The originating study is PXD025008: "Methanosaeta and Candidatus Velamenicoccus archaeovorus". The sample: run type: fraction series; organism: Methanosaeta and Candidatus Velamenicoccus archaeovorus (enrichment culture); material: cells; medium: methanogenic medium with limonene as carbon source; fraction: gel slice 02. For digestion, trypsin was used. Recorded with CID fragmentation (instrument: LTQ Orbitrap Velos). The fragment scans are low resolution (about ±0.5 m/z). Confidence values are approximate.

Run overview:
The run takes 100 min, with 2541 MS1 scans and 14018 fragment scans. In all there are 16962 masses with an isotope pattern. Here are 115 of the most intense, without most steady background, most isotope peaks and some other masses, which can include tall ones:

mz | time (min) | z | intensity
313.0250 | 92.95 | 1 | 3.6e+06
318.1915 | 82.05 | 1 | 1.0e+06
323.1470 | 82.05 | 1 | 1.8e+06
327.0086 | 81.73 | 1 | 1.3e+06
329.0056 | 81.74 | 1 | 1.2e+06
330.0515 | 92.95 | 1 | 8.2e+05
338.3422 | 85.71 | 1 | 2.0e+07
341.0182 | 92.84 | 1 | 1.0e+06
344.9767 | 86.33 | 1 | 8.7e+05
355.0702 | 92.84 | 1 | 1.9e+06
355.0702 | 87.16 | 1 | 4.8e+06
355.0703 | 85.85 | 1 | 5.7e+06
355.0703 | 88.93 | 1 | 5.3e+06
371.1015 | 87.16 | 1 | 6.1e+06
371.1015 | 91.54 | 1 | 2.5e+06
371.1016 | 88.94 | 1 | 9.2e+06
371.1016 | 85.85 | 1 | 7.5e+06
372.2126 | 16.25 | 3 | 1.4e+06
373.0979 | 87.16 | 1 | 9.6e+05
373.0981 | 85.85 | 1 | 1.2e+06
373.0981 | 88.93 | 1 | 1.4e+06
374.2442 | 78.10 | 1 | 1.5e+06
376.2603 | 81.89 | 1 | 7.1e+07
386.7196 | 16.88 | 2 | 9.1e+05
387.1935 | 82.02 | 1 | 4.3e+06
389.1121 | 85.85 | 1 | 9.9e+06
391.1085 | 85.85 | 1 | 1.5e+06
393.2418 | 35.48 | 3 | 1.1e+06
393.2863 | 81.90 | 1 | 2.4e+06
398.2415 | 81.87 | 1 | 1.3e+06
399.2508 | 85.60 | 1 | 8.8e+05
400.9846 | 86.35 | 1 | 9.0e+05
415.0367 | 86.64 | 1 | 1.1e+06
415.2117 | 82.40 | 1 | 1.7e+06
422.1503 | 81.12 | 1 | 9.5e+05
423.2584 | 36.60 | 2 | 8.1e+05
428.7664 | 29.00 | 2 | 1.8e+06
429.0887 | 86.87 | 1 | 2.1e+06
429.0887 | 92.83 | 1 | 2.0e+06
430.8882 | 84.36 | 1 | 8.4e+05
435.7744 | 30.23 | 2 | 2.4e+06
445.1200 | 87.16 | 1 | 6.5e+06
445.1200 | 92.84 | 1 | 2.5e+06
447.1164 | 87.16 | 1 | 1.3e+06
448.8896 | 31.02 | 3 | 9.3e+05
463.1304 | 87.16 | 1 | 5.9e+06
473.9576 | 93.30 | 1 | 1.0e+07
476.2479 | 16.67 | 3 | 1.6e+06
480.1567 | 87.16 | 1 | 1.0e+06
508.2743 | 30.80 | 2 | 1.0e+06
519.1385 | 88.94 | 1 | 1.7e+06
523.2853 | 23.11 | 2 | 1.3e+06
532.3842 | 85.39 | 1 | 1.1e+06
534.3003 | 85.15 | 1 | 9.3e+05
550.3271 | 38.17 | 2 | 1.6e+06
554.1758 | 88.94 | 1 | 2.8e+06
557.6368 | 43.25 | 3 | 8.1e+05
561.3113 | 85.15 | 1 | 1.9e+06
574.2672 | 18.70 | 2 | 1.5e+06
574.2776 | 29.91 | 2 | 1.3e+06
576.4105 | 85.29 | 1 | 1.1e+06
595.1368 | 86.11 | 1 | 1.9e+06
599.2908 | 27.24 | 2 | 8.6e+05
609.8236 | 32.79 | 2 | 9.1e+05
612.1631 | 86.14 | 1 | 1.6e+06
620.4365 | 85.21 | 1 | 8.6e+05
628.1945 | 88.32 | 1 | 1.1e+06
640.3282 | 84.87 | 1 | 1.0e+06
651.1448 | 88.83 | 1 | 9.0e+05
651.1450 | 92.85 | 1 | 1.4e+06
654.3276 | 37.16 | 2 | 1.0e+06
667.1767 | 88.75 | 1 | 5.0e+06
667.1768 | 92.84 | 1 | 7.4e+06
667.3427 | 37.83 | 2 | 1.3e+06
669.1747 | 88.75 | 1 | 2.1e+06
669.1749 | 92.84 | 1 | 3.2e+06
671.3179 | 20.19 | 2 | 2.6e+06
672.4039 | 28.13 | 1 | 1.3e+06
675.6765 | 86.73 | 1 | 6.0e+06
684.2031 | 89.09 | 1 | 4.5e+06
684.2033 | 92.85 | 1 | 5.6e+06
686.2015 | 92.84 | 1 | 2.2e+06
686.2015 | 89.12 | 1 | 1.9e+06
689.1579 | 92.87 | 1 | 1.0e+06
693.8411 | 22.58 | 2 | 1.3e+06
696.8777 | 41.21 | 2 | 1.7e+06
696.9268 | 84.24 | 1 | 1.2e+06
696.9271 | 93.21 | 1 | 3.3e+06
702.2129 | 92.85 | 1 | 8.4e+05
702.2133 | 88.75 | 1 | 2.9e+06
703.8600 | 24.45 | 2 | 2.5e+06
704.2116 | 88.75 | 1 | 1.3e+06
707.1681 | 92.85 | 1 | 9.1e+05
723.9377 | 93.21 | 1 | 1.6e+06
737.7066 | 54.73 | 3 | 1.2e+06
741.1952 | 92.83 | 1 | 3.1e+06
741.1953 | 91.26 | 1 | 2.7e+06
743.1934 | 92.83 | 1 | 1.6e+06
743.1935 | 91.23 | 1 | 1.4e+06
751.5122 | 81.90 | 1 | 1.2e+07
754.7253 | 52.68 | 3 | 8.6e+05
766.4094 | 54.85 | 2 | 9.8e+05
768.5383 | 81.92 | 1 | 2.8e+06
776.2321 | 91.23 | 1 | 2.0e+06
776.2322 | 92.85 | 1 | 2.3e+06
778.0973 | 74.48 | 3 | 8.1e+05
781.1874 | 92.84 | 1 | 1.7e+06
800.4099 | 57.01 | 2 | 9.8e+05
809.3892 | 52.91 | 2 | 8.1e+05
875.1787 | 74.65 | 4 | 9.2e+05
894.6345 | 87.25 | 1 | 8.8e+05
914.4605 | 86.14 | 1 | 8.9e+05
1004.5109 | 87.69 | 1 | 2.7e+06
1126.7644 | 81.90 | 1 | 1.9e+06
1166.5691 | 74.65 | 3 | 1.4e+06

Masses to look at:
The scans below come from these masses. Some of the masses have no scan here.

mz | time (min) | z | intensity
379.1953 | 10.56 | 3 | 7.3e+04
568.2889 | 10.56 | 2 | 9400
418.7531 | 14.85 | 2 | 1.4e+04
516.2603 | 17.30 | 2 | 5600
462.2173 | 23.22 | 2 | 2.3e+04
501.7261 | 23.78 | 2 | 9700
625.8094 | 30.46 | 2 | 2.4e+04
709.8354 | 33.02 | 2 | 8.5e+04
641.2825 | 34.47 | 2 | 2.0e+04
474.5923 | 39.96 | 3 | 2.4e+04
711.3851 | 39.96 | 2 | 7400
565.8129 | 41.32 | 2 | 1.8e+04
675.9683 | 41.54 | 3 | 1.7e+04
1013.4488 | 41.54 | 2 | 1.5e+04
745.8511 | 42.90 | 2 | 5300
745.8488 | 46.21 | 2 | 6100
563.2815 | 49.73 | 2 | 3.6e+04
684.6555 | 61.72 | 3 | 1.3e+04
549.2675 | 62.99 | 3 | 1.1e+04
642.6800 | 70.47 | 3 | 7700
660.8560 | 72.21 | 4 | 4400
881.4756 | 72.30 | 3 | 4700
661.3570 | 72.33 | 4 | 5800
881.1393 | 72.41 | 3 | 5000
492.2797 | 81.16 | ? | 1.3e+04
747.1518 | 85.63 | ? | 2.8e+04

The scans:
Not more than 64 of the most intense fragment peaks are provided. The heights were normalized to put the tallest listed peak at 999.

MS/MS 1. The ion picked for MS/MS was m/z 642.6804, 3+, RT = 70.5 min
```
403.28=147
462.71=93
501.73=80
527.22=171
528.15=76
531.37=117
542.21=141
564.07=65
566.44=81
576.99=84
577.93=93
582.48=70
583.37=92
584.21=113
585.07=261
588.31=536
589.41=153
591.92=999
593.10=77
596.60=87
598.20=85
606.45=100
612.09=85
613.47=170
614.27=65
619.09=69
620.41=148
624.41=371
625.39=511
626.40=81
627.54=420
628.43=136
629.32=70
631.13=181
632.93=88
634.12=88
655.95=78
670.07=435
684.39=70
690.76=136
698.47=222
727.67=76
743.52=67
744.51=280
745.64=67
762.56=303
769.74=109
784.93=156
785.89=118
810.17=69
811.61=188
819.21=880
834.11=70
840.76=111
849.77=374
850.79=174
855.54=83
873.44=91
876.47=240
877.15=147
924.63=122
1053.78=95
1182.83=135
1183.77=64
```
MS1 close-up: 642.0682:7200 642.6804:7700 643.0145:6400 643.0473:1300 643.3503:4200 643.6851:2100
Labelled peaks:
591.92: b10++
819.21: b15++
588.31: y5+
670.07: b12++
849.77: y15++
762.56: b14++
744.51: y7+
876.47: b16++
698.47: b6+ or b13++
811.61: b7+
589.41: y5+ iso1
403.28: y3+
1182.83: b10+
924.63: b8+
531.37: y4+
1053.78: b9+
462.71: b8++
873.44: y8+
855.54: y8-H2O+
501.73: y9++
810.17: b15-H2O++
745.64: y7+ iso1
1183.77: b10+ iso1
Hits: {"VERVDVILEEVGGQLDR": 0.99}

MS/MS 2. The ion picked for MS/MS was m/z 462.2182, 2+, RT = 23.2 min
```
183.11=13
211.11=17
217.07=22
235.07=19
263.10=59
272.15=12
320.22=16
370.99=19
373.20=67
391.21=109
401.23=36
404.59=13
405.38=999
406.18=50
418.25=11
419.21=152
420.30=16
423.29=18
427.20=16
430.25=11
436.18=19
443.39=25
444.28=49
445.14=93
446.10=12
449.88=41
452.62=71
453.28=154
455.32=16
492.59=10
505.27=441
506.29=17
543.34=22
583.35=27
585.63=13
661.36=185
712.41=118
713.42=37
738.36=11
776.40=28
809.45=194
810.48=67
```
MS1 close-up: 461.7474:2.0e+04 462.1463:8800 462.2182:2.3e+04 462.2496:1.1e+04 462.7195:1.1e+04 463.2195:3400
Labelled peaks:
505.27: y5+
661.36: y7+
453.28: precursor-H2O++
419.21: b4+
391.21: y4-NH3+ or a4+
263.10: b2+
401.23: b4-H2O+
776.40: y8+
506.29: y5+ iso1
420.30: b4+ iso1
Hits: {"FDGVPM[+15.9949]GGK": 0.95}

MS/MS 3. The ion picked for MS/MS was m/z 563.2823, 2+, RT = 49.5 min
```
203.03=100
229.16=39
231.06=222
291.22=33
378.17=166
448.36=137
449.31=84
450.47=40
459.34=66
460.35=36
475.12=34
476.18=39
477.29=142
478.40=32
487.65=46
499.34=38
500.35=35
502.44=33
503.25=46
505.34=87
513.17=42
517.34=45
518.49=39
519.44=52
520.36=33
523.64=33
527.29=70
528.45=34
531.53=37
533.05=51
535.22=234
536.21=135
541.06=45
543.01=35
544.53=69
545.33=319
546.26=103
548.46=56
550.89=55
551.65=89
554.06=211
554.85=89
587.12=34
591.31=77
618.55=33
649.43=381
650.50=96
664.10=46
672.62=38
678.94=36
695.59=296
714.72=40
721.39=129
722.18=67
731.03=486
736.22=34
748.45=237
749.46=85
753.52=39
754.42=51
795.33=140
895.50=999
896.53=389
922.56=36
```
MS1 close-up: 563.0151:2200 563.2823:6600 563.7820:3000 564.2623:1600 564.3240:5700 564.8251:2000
Labelled peaks:
895.50: y8+
896.53: y8+ iso1
649.43: y6+
748.45: y7+
535.22: y5+
231.06: b2+
378.17: b3+
477.29: b4+
448.36: y8++
203.03: a2+
650.50: y6+ iso1
749.46: y7+ iso1
591.31: b5+
459.34: b4-H2O+
517.34: y5-H2O+
922.56: b8+
291.22: y3+
478.40: b4+ iso1
Hits: {"TEFVNPFSGK": 0.99}

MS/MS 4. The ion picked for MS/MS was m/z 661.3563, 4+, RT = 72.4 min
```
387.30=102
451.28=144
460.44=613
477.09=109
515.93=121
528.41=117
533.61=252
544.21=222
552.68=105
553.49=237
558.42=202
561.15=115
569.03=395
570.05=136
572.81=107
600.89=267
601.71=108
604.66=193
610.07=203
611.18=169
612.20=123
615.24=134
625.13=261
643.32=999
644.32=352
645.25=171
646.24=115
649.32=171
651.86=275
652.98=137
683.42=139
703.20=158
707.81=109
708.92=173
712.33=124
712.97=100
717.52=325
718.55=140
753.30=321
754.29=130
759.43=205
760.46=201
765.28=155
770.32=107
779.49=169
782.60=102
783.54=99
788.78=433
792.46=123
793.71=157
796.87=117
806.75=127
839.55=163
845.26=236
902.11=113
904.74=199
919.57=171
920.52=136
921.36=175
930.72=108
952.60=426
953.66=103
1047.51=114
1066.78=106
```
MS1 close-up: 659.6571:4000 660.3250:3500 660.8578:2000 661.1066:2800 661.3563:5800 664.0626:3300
Labelled peaks:
460.44: y8++
788.78: y15++
952.60: b10+
569.03: b12++
717.52: y13++
753.30: y14++
845.26: y16++
604.66: b13++
919.57: y8+
839.55: b9+
765.28: y6+
683.42: b7+
796.87: b17++
953.66: b10+ iso1
Hits: {"LAQIGEAVGIIAAQSIGEPGTQLTM[+15.9949]R selected as M+2": 0.90}

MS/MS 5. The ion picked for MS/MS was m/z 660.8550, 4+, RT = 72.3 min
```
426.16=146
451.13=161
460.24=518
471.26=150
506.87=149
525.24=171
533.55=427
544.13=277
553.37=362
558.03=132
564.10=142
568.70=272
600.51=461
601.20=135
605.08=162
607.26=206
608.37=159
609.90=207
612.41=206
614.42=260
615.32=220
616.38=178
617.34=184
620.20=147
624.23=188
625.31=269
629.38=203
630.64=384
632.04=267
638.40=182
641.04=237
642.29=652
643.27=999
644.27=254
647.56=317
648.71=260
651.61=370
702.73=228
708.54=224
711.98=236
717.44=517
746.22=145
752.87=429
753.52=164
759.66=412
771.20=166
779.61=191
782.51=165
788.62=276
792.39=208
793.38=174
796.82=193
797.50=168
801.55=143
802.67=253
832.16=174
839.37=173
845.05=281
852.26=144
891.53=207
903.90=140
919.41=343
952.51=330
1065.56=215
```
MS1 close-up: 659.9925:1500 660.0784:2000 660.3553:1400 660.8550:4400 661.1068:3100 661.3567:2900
Labelled peaks:
460.24: y8++
717.44: y13++
752.87: y14++
759.66: b16-H2O++
553.37: y10++
919.41: y8+
952.51: b10+
845.05: y16++
788.62: y15++
711.98: b15++
1065.56: b11+
612.41: b6+
839.37: b9+
782.51: b8+
426.16: b4+
Hits: {"LAQIGEAVGIIAAQSIGEPGTQLTM[+15.9949]R": 0.90}

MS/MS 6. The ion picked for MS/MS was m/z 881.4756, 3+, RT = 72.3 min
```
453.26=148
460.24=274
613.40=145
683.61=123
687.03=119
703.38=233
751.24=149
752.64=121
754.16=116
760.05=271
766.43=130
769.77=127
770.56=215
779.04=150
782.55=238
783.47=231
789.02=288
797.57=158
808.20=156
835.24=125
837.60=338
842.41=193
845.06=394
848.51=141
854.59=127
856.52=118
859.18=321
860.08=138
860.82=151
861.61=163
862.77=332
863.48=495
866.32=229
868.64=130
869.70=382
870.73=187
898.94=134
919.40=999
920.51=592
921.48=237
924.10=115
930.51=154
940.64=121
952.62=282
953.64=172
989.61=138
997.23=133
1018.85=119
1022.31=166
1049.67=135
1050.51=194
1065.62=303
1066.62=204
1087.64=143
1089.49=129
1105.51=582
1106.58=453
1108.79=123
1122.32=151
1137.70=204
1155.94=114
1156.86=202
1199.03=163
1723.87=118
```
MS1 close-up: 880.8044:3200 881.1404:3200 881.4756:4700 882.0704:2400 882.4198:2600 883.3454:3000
Labelled peaks:
919.40: y8+
920.51: y8+ iso1
1105.51: y10+
1106.58: y10+ iso1
845.06: y16++
1065.62: b11+
952.62: b10+
460.24: y8++
782.55: b8+
1066.62: b11+ iso1
953.64: b10+ iso1
861.61: b18++
Hits: {"LAQIGEAVGIIAAQSIGEPGTQLTM[+15.9949]R selected as M+2": 0.50, "LAQ[+0.9840]IGEAVGIIAAQSIGEPGTQLTM[+15.9949]R selected as M+1": 0.10, "LAQIGEAVGIIAAQ[+0.9840]SIGEPGTQLTM[+15.9949]R selected as M+1": 0.05, "LAQIGEAVGIIAAQSIGEP[+15.9949]GTQLTMR selected as M+2": 0.05}

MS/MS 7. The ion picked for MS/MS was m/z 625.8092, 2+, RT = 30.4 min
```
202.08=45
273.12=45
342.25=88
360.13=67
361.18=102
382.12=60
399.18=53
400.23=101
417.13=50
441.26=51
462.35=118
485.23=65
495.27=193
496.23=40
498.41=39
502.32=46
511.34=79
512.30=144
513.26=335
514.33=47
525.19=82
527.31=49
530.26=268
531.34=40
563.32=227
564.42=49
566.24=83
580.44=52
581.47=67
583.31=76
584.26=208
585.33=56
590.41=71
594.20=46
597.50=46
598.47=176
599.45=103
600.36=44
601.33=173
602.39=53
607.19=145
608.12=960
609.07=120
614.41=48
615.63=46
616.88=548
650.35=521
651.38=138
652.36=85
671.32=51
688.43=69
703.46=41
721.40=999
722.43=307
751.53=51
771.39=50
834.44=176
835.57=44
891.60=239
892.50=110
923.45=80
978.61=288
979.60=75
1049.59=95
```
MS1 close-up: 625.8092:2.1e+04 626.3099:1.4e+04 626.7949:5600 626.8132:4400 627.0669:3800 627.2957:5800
Labelled peaks: nothing assigned
Hits: none found

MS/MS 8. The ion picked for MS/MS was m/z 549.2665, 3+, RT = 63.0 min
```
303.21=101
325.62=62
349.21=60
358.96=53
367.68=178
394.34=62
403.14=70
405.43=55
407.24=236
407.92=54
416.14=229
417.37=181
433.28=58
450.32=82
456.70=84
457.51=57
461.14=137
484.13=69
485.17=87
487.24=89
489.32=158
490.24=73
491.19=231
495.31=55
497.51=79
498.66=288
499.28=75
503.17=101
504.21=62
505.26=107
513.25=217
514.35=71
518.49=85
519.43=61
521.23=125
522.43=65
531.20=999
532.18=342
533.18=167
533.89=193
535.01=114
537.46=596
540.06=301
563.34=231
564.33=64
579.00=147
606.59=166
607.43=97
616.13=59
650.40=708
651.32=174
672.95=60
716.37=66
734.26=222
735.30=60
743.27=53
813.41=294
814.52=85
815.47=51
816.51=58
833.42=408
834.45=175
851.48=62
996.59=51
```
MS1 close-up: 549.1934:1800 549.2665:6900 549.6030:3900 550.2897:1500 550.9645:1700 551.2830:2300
Labelled peaks:
650.40: y5+
833.42: b7+
813.41: y6+
498.66: b8++
407.24: y6++
563.34: y4+
416.14: y3+
734.26: b6+
367.68: b6++
834.45: b7+ iso1
651.32: y5+ iso1
521.23: y8-H2O++
303.21: y2+
814.52: y6+ iso1
456.70: y7++
564.33: y4+ iso1
735.30: b6+ iso1
Hits: {"QETLDM[+15.9949]VYSFIQR": 0.99}

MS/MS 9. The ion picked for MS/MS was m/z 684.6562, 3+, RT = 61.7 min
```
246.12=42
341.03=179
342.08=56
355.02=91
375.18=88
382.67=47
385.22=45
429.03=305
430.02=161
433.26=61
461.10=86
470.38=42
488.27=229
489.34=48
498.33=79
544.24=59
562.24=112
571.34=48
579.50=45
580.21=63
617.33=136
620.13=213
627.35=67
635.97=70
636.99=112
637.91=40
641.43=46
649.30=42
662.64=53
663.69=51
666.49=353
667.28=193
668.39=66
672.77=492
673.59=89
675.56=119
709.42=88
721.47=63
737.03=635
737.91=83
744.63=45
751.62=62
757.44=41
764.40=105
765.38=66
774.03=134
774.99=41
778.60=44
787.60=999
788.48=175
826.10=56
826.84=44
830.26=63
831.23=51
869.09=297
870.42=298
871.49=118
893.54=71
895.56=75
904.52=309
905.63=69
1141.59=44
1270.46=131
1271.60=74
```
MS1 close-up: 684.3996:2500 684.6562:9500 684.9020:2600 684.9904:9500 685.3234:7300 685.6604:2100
Labelled peaks:
787.60: y13++
737.03: y12++
904.52: y15++
869.09: y14++
488.27: y4+
617.33: y5+
774.03: b13-H2O++
636.99: y10++
562.24: b5-H2O+
764.40: y6+
375.18: y3+
709.42: b12-H2O++
461.10: b4-H2O+
893.54: y7+
765.38: y6+ iso1
489.34: y4+ iso1
382.67: y6++
1141.59: b10-H2O+
246.12: y2+
649.30: b6-H2O+
Hits: {"EDAYTSIHIEEFELEAR": 0.99}

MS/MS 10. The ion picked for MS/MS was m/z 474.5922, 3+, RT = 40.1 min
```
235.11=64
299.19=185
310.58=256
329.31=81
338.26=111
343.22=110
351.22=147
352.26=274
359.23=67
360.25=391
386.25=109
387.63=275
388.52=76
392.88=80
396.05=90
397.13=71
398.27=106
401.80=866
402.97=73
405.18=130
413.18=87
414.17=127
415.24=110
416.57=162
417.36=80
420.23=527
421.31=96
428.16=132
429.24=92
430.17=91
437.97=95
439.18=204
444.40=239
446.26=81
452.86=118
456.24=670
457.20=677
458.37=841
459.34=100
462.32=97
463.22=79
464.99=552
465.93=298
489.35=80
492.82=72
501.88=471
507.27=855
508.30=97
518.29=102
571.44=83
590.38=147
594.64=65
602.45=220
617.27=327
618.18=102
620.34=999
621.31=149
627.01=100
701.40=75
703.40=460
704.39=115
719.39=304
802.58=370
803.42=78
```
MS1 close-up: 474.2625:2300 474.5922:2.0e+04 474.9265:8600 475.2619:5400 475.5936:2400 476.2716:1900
Labelled peaks:
620.34: y6+
401.80: b8++
507.27: y5+
458.37: b9++
420.23: y4+
501.88: b10++
703.40: b7+
360.25: y7++
802.58: b8+
719.39: y7+
352.26: b7++
621.31: y6+ iso1
590.38: b6+ or y11++
704.39: b7+ iso1
343.22: b7-H2O++
508.30: y5+ iso1
421.31: y4+ iso1
392.88: b8-H2O++
489.35: y5-H2O+
803.42: b8+ iso1
701.40: y7-H2O+
492.82: b10-H2O++
Hits: {"GKGEAFLVLSGSEK": 0.90}

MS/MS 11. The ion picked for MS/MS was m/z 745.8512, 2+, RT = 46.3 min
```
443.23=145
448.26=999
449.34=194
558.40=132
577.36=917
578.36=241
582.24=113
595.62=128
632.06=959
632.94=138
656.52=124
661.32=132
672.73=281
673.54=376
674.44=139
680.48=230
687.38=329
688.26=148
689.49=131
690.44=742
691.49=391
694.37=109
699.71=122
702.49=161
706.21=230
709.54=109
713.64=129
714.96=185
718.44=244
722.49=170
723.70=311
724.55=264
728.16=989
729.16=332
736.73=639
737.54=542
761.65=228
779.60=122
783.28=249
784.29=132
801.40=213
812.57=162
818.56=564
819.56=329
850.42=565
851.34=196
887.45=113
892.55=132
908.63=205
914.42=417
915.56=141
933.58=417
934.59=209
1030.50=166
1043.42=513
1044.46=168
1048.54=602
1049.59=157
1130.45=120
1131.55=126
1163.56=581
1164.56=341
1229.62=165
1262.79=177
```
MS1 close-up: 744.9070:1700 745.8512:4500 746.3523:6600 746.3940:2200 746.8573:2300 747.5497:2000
Labelled peaks:
448.26: y4+
632.06: y12++
577.36: y5+
690.44: y6+
736.73: precursor-H2O++
1048.54: y10+
1163.56: y11+
818.56: y8+
1043.42: b10+
933.58: y9+
914.42: b9+
691.49: y6+ iso1
1164.56: y11+ iso1
819.56: y8+ iso1
783.28: b8-H2O+
578.36: y5+ iso1
801.40: b8+
934.59: y9+ iso1
449.34: y4+ iso1
1044.46: b10+ iso1
1030.50: y10-H2O+
1229.62: b12+
1049.59: y10+ iso1
443.23: b4+
915.56: b9+ iso1
558.40: b5+
784.29: b8-H2O+ iso1
1130.45: b11+
Hits: {"LDVDDN[+0.9840]GALESVSR": 0.98}

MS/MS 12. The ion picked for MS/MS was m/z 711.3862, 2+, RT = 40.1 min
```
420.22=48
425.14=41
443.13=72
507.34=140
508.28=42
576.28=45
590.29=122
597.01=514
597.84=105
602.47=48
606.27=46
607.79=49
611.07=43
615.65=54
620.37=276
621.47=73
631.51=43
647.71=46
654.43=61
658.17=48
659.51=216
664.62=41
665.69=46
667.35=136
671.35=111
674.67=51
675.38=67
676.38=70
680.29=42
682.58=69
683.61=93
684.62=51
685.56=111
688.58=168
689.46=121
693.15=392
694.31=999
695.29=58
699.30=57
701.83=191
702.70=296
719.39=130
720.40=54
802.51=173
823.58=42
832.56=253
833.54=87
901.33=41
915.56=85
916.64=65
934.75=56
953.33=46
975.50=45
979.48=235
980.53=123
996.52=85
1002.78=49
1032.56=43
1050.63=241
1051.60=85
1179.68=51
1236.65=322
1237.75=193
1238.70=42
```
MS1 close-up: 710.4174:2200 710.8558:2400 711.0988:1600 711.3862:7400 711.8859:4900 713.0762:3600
Same neutral mass as scan 10, at another charge and at about the same time. Shared peaks include scan 10's b8+, y4+, y5+, y6+ and y7+.
Labelled peaks:
1236.65: y12+
702.70: precursor-H2O++
620.37: y6+
832.56: y8+
1050.63: y10+
979.48: y9+
1237.75: y12+ iso1
802.51: b8+
507.34: y5+
719.39: y7+
980.53: y9+ iso1
590.29: b6+
833.54: y8+ iso1
915.56: b9+
1051.60: y10+ iso1
621.47: y6+ iso1
443.13: b5+
675.38: a7+
720.40: y7+ iso1
1179.68: y11+
420.22: y4+
1032.56: y10-H2O+
508.28: y5+ iso1
Hits: {"GKGEAFLVLSGSEK": 0.99}

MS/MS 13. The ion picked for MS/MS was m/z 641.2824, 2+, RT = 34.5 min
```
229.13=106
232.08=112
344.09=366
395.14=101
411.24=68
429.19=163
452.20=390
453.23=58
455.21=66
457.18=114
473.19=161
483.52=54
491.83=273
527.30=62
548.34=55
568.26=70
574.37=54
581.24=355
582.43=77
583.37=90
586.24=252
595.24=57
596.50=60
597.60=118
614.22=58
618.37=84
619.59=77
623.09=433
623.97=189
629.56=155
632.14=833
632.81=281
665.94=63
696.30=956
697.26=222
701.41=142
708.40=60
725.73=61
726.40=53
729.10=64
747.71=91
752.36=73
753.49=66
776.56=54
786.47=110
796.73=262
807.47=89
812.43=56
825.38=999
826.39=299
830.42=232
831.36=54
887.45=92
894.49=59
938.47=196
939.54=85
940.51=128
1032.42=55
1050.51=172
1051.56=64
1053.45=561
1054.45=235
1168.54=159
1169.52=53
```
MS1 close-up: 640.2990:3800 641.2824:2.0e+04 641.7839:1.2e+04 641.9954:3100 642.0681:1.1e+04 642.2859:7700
Labelled peaks:
825.38: y7+
696.30: y6+
632.14: precursor-H2O++
1053.45: y9+
452.20: y4+
344.09: b3+
581.24: y5+
826.39: y7+ iso1
586.24: b5+
1054.45: y9+ iso1
830.42: b7+
697.26: y6+ iso1
938.47: y8+
1050.51: b9+
429.19: a4+
1168.54: y10+
701.41: b6+
457.18: b4+
232.08: y2+
229.13: b2+
395.14: y3+
887.45: b8+
939.54: y8+ iso1
582.43: y5+ iso1
568.26: b5-H2O+
1051.56: b9+ iso1
527.30: y9++
453.23: y4+ iso1
812.43: b7-H2O+
1032.42: b9-H2O+
831.36: b7+ iso1
1169.52: y10+ iso1
Hits: {"IDDLEDEGYGR": 0.99}

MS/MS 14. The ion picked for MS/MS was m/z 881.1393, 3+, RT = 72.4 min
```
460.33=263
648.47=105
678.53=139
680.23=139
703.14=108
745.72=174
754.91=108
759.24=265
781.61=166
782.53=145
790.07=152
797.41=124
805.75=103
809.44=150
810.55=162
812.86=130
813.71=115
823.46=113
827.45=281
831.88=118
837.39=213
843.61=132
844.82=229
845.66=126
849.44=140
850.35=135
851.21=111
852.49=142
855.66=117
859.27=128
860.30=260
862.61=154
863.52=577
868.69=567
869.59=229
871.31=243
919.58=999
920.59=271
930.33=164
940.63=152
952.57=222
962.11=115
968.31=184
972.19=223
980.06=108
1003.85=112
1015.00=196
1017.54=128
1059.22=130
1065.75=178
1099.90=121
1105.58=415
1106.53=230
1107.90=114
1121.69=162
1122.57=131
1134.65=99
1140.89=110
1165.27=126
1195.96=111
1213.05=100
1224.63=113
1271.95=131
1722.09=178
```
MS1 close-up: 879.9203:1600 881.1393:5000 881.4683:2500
Labelled peaks:
919.58: y8+
1105.58: y10+
920.59: y8+ iso1
460.33: y8++
1106.53: y10+ iso1
952.57: b10+
1015.00: y20++
1722.09: b18+
1065.75: b11+
930.33: y18++
703.14: b15-H2O++
Hits: {"LAQIGEAVGIIAAQSIGEPGTQLTM[+15.9949]R selected as M+1": 0.65, "LAQIGEAVGIIAAQSIGEP[+15.9949]GTQLTMR selected as M+1": 0.15}
These differ only in where the modification sits.

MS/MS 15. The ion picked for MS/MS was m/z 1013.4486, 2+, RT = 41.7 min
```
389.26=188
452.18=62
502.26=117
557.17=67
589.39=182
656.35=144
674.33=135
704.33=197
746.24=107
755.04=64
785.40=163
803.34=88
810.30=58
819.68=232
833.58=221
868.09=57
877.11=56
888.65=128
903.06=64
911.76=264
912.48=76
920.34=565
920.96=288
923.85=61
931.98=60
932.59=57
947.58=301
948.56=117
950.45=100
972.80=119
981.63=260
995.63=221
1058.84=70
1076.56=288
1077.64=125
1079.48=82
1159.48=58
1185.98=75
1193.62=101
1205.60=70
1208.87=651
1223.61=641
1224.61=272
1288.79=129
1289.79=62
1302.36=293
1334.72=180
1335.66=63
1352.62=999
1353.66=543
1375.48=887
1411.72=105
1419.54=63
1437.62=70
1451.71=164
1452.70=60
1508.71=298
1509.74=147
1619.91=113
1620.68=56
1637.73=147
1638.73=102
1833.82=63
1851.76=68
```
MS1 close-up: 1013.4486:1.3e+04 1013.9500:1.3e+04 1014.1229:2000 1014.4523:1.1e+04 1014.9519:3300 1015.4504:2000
Labelled peaks:
1352.62: y11+
1223.61: y10+
920.34: y16++
1353.66: y11+ iso1
947.58: y8+
1508.71: y13+
1076.56: y9+
1224.61: y10+ iso1
819.68: y14++
833.58: y7+
704.33: y6+
389.26: y3+ or b4+
589.39: y5+
1334.72: y11-H2O+
1451.71: y12+
785.40: b8-H2O+
1637.73: y14+ or b15+
1509.74: y13+ iso1
656.35: b7-H2O+
674.33: b7+
1077.64: y9+ iso1
502.26: y4+
948.56: y8+ iso1
1193.62: b11+
950.45: b9+
803.34: b8+
1079.48: b10+
1205.60: y10-H2O+
1437.62: b13+
1851.76: b17+
557.17: b6-H2O+
755.04: y13++
1833.82: b17-H2O+
1419.54: b13-H2O+
1452.70: y12+ iso1
868.09: y15-H2O++
877.11: y15++
Hits: {"SVSDEGVEM[+15.9949]ENEDSLTLR": 0.99}

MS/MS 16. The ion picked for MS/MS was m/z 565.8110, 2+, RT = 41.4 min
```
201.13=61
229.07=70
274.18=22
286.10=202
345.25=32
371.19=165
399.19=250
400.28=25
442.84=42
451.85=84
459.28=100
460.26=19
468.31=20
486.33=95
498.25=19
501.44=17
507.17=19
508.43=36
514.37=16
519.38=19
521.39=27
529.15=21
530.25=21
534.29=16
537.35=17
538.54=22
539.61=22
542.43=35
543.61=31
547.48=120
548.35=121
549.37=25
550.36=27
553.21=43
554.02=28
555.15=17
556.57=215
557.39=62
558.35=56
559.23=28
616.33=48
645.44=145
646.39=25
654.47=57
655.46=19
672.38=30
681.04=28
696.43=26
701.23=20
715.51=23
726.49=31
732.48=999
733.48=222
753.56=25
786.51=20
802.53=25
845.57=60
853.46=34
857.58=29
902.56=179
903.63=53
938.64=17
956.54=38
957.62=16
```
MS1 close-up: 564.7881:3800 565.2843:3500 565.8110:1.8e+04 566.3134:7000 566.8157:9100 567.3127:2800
Labelled peaks:
732.48: y7+
399.19: b4+
733.48: y7+ iso1
286.10: b3+
902.56: y9+
371.19: a4+
645.44: y6+
459.28: y4+
486.33: b5+
451.85: y9++
229.07: b2+
201.13: a2+
845.57: y8+
654.47: b7-H2O+
903.63: y9+ iso1
956.54: b10+
508.43: y10++
345.25: y3+
672.38: b7+
857.58: b9+
400.28: b4+ iso1
646.39: y6+ iso1
274.18: y2+
468.31: b5-H2O+
655.46: b7-H2O+ iso1
460.26: y4+ iso1
957.62: b10+ iso1
Hits: {"DLGISSVNAVR": 0.99}

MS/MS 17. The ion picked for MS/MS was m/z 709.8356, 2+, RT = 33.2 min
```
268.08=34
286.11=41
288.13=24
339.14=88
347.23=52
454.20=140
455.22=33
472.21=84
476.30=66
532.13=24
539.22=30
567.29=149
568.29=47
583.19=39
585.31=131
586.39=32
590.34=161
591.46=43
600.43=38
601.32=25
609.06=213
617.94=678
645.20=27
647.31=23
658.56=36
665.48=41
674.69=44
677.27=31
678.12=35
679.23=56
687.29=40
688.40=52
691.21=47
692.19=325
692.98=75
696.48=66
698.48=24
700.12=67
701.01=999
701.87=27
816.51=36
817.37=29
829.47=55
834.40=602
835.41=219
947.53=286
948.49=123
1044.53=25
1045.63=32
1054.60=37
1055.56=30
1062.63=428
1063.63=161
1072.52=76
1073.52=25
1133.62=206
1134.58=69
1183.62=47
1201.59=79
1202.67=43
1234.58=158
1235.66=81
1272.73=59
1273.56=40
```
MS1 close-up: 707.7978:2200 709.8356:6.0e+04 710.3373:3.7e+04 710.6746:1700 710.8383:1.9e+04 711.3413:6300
Labelled peaks:
701.01: precursor-H2O++
617.94: y11++
834.40: y7+
1062.63: y9+
947.53: y8+
835.41: y7+ iso1
609.06: y11-H2O++
1133.62: y10+
1063.63: y9+ iso1
590.34: y5+
1234.58: y11+
567.29: y10++ or b6-H2O+
454.20: b5-H2O+
585.31: b6+
948.49: y8+ iso1
339.14: b4-H2O+
472.21: b5+
1235.66: y11+ iso1
1201.59: b11+
1072.52: b10+
1134.58: y10+ iso1
476.30: y4+
696.48: b7-H2O+
1272.73: b12+
829.47: b8+
688.40: y6-NH3+
347.23: y3+
1183.62: b11-H2O+
1202.67: b11+ iso1
591.46: y5+ iso1
286.11: b3+
1273.56: b12+ iso1
687.29: y6-H2O+
1054.60: b10-H2O+
586.39: b6+ iso1
1073.52: b10+ iso1
Hits: {"ALTADLEDNEEAK": 0.99}

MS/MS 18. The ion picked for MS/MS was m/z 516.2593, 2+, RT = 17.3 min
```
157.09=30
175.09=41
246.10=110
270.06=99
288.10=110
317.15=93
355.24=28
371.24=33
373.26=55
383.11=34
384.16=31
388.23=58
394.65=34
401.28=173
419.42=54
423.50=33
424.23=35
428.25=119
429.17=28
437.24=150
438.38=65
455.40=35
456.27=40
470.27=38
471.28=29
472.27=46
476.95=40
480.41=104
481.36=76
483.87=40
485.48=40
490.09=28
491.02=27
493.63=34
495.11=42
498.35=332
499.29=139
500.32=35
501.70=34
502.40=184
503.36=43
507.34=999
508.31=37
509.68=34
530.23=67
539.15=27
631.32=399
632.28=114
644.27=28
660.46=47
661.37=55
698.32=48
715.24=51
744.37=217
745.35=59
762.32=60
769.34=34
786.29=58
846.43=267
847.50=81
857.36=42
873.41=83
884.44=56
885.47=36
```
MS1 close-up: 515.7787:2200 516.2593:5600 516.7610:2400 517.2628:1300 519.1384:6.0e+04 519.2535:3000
Labelled peaks:
507.34: precursor-H2O++
631.32: y6+
744.37: y7+
502.40: y5+
401.28: b4+
437.24: y8++
428.25: y8-H2O++
632.28: y6+ iso1
246.10: y2+
288.10: b3+
270.06: b3-H2O+
317.15: y3+
873.41: y8+
530.23: b5+
745.35: y7+ iso1
388.23: y4+
786.29: b8+
715.24: b7+
698.32: b7-NH3+
503.36: y5+ iso1
857.36: b9+
175.09: y1+
769.34: b8-NH3+
383.11: b4-H2O+
371.24: y4-NH3+
157.09: y1-H2O+
644.27: b6+
Hits: {"ASEIENAAAR": 0.99}

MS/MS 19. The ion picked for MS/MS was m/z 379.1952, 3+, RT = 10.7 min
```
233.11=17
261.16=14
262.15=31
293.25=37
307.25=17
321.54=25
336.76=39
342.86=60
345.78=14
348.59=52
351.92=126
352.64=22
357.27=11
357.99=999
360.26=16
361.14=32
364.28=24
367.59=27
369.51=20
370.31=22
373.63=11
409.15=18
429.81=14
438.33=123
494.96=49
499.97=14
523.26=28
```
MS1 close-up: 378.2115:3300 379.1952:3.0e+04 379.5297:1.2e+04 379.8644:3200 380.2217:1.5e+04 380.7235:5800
Labelled peaks:
494.96: y8++
523.26: y4+
364.28: b6++
Hits: {"M[+15.9949]LRPVNM[+15.9949]SR": 0.99}

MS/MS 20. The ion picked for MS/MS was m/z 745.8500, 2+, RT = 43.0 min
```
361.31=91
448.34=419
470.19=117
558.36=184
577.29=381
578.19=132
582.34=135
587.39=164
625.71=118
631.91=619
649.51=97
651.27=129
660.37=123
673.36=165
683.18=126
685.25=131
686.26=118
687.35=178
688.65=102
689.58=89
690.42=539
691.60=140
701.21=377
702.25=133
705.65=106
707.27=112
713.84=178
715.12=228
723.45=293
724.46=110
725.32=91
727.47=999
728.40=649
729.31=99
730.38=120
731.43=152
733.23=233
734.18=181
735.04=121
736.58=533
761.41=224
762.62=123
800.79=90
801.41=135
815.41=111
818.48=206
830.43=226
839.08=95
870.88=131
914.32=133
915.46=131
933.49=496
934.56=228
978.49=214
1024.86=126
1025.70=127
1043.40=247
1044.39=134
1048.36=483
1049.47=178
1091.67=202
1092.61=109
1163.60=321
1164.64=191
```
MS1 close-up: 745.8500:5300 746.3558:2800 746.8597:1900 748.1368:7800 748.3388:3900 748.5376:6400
The same precursor as scan 11, but 3 min earlier. The peaks in common include that scan's y4+, y5+, y6+, y8+, y9+, y10+, y11+ and y12++.
Labelled peaks:
631.91: y12++
690.42: y6+
736.58: precursor-H2O++
933.49: y9+
1048.36: y10+
448.34: y4+
577.29: y5+
1163.60: y11+
1043.40: b10+
934.56: y9+ iso1
761.41: y7+
818.48: y8+
1164.64: y11+ iso1
558.36: b5+
1049.47: y10+ iso1
673.36: b6+ or y6-NH3+
691.60: y6+ iso1
801.41: b8+ or y8-NH3+
582.34: y11++
1044.39: b10+ iso1
578.19: y5+ iso1
730.38: b7+
361.31: y3+
Hits: {"LDVDDN[+0.9840]GALESVSR": 0.99}

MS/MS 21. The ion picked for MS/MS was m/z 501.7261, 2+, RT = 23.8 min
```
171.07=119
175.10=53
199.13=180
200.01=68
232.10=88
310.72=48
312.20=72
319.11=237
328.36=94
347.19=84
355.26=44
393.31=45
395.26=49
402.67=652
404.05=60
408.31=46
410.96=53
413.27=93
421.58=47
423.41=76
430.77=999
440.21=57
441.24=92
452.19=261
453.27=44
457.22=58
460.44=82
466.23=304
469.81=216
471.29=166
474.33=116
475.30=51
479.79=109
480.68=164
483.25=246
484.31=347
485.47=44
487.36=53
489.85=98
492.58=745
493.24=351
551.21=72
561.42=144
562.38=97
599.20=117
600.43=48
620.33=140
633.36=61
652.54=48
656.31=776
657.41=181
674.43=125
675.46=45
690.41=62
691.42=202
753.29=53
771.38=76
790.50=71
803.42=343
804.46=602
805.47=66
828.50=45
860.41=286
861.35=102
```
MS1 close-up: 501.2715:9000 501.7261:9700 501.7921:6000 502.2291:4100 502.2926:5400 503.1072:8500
Labelled peaks:
430.77: y8++
656.31: y6+
492.58: precursor-H2O++
402.67: y7++
803.42: y7+
466.23: y9++
860.41: y8+
452.19: y4+
319.11: a4+
657.41: y6+ iso1
599.20: y5+
861.35: y8+ iso1
232.10: y2+
347.19: b4+
771.38: b8+
551.21: b6+
753.29: b8-H2O+
175.10: y1+
395.26: y3+
828.50: b9+
453.27: y4+ iso1
Hits: {"AAGFGM[+15.9949]GYGR": 0.99}

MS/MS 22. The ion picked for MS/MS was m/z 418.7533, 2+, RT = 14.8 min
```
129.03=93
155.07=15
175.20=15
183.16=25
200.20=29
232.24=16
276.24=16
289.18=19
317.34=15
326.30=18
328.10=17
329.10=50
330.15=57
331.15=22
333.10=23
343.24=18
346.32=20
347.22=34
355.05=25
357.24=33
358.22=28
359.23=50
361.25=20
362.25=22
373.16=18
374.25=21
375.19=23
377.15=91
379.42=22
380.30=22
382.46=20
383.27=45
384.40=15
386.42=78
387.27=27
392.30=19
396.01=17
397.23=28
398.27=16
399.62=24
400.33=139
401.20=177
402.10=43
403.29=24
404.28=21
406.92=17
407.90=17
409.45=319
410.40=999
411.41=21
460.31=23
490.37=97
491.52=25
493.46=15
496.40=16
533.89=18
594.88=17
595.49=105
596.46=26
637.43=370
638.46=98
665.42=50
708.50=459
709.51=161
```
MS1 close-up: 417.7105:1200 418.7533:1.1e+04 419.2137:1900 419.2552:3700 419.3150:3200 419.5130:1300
Labelled peaks:
708.50: y6+
637.43: y5+
409.45: precursor-H2O++
709.51: y6+ iso1
638.46: y5+ iso1
490.37: y4+
377.15: y3+
330.15: b3-NH3+
359.23: y3-H2O+
347.22: b3+
200.20: b2+
183.16: b2-NH3+
491.52: y4+ iso1
460.31: b4+
Hits: {"KAFLTTR": 0.99}

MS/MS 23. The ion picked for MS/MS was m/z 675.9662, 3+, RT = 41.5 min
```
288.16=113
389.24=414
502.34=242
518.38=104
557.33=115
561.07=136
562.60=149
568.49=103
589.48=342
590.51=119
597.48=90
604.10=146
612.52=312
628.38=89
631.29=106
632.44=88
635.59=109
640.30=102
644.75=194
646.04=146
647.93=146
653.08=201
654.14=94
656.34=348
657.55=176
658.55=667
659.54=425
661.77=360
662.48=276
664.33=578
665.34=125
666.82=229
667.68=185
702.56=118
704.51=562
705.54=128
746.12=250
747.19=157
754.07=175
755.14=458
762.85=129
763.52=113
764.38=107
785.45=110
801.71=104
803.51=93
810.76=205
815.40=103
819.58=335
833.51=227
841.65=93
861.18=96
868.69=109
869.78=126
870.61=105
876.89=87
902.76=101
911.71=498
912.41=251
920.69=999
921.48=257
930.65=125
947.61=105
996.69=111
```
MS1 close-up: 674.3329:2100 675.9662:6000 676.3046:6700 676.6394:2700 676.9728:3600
Same neutral mass as scan 15, at another charge and at about the same time. The peaks in common include that scan's y4+, y5+, y6+, y7+, y8+, y13++, y15++ and y16++.
Labelled peaks:
920.69: y16++
704.51: y6+
755.14: y13++
389.24: y3+ or b4+
661.77: b12++
656.34: b7-H2O+
589.48: y5+
819.58: y14++ or b15++
612.52: y10++
502.34: y4+
833.51: y7+
762.85: b14++
705.54: y6+ iso1
590.51: y5+ iso1
557.33: b6-H2O+
288.16: y2+
785.45: b8-H2O+
947.61: y8+
518.38: b5+
803.51: b8+
597.48: b11++
876.89: y15++
Hits: {"SVSDEGVEM[+15.9949]ENEDSLTLR": 0.99}

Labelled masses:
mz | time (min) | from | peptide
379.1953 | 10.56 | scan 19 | M[+15.9949]LRPVNM[+15.9949]SR
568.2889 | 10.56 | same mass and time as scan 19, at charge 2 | M[+15.9949]LRPVNM[+15.9949]SR
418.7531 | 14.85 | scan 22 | KAFLTTR
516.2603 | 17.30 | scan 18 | ASEIENAAAR
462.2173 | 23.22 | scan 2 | FDGVPM[+15.9949]GGK
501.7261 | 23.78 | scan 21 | AAGFGM[+15.9949]GYGR
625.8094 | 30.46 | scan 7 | unknown
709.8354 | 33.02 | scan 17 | ALTADLEDNEEAK
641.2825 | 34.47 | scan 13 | IDDLEDEGYGR
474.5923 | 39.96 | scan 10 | GKGEAFLVLSGSEK
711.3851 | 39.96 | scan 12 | GKGEAFLVLSGSEK
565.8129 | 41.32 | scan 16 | DLGISSVNAVR
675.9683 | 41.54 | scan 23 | SVSDEGVEM[+15.9949]ENEDSLTLR
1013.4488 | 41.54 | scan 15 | SVSDEGVEM[+15.9949]ENEDSLTLR
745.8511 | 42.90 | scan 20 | LDVDDN[+0.9840]GALESVSR
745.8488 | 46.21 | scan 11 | LDVDDN[+0.9840]GALESVSR
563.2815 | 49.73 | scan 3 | TEFVNPFSGK
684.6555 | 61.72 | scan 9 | EDAYTSIHIEEFELEAR
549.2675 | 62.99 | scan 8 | QETLDM[+15.9949]VYSFIQR
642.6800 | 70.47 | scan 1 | VERVDVILEEVGGQLDR
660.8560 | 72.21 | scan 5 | LAQIGEAVGIIAAQSIGEPGTQLTM[+15.9949]R
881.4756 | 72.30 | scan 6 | LAQIGEAVGIIAAQSIGEPGTQLTM[+15.9949]R selected as M+2 (only a guess)
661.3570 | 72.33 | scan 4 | LAQIGEAVGIIAAQSIGEPGTQLTM[+15.9949]R selected as M+2
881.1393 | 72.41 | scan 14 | LAQIGEAVGIIAAQSIGEPGTQLTM[+15.9949]R selected as M+1 (uncertain)
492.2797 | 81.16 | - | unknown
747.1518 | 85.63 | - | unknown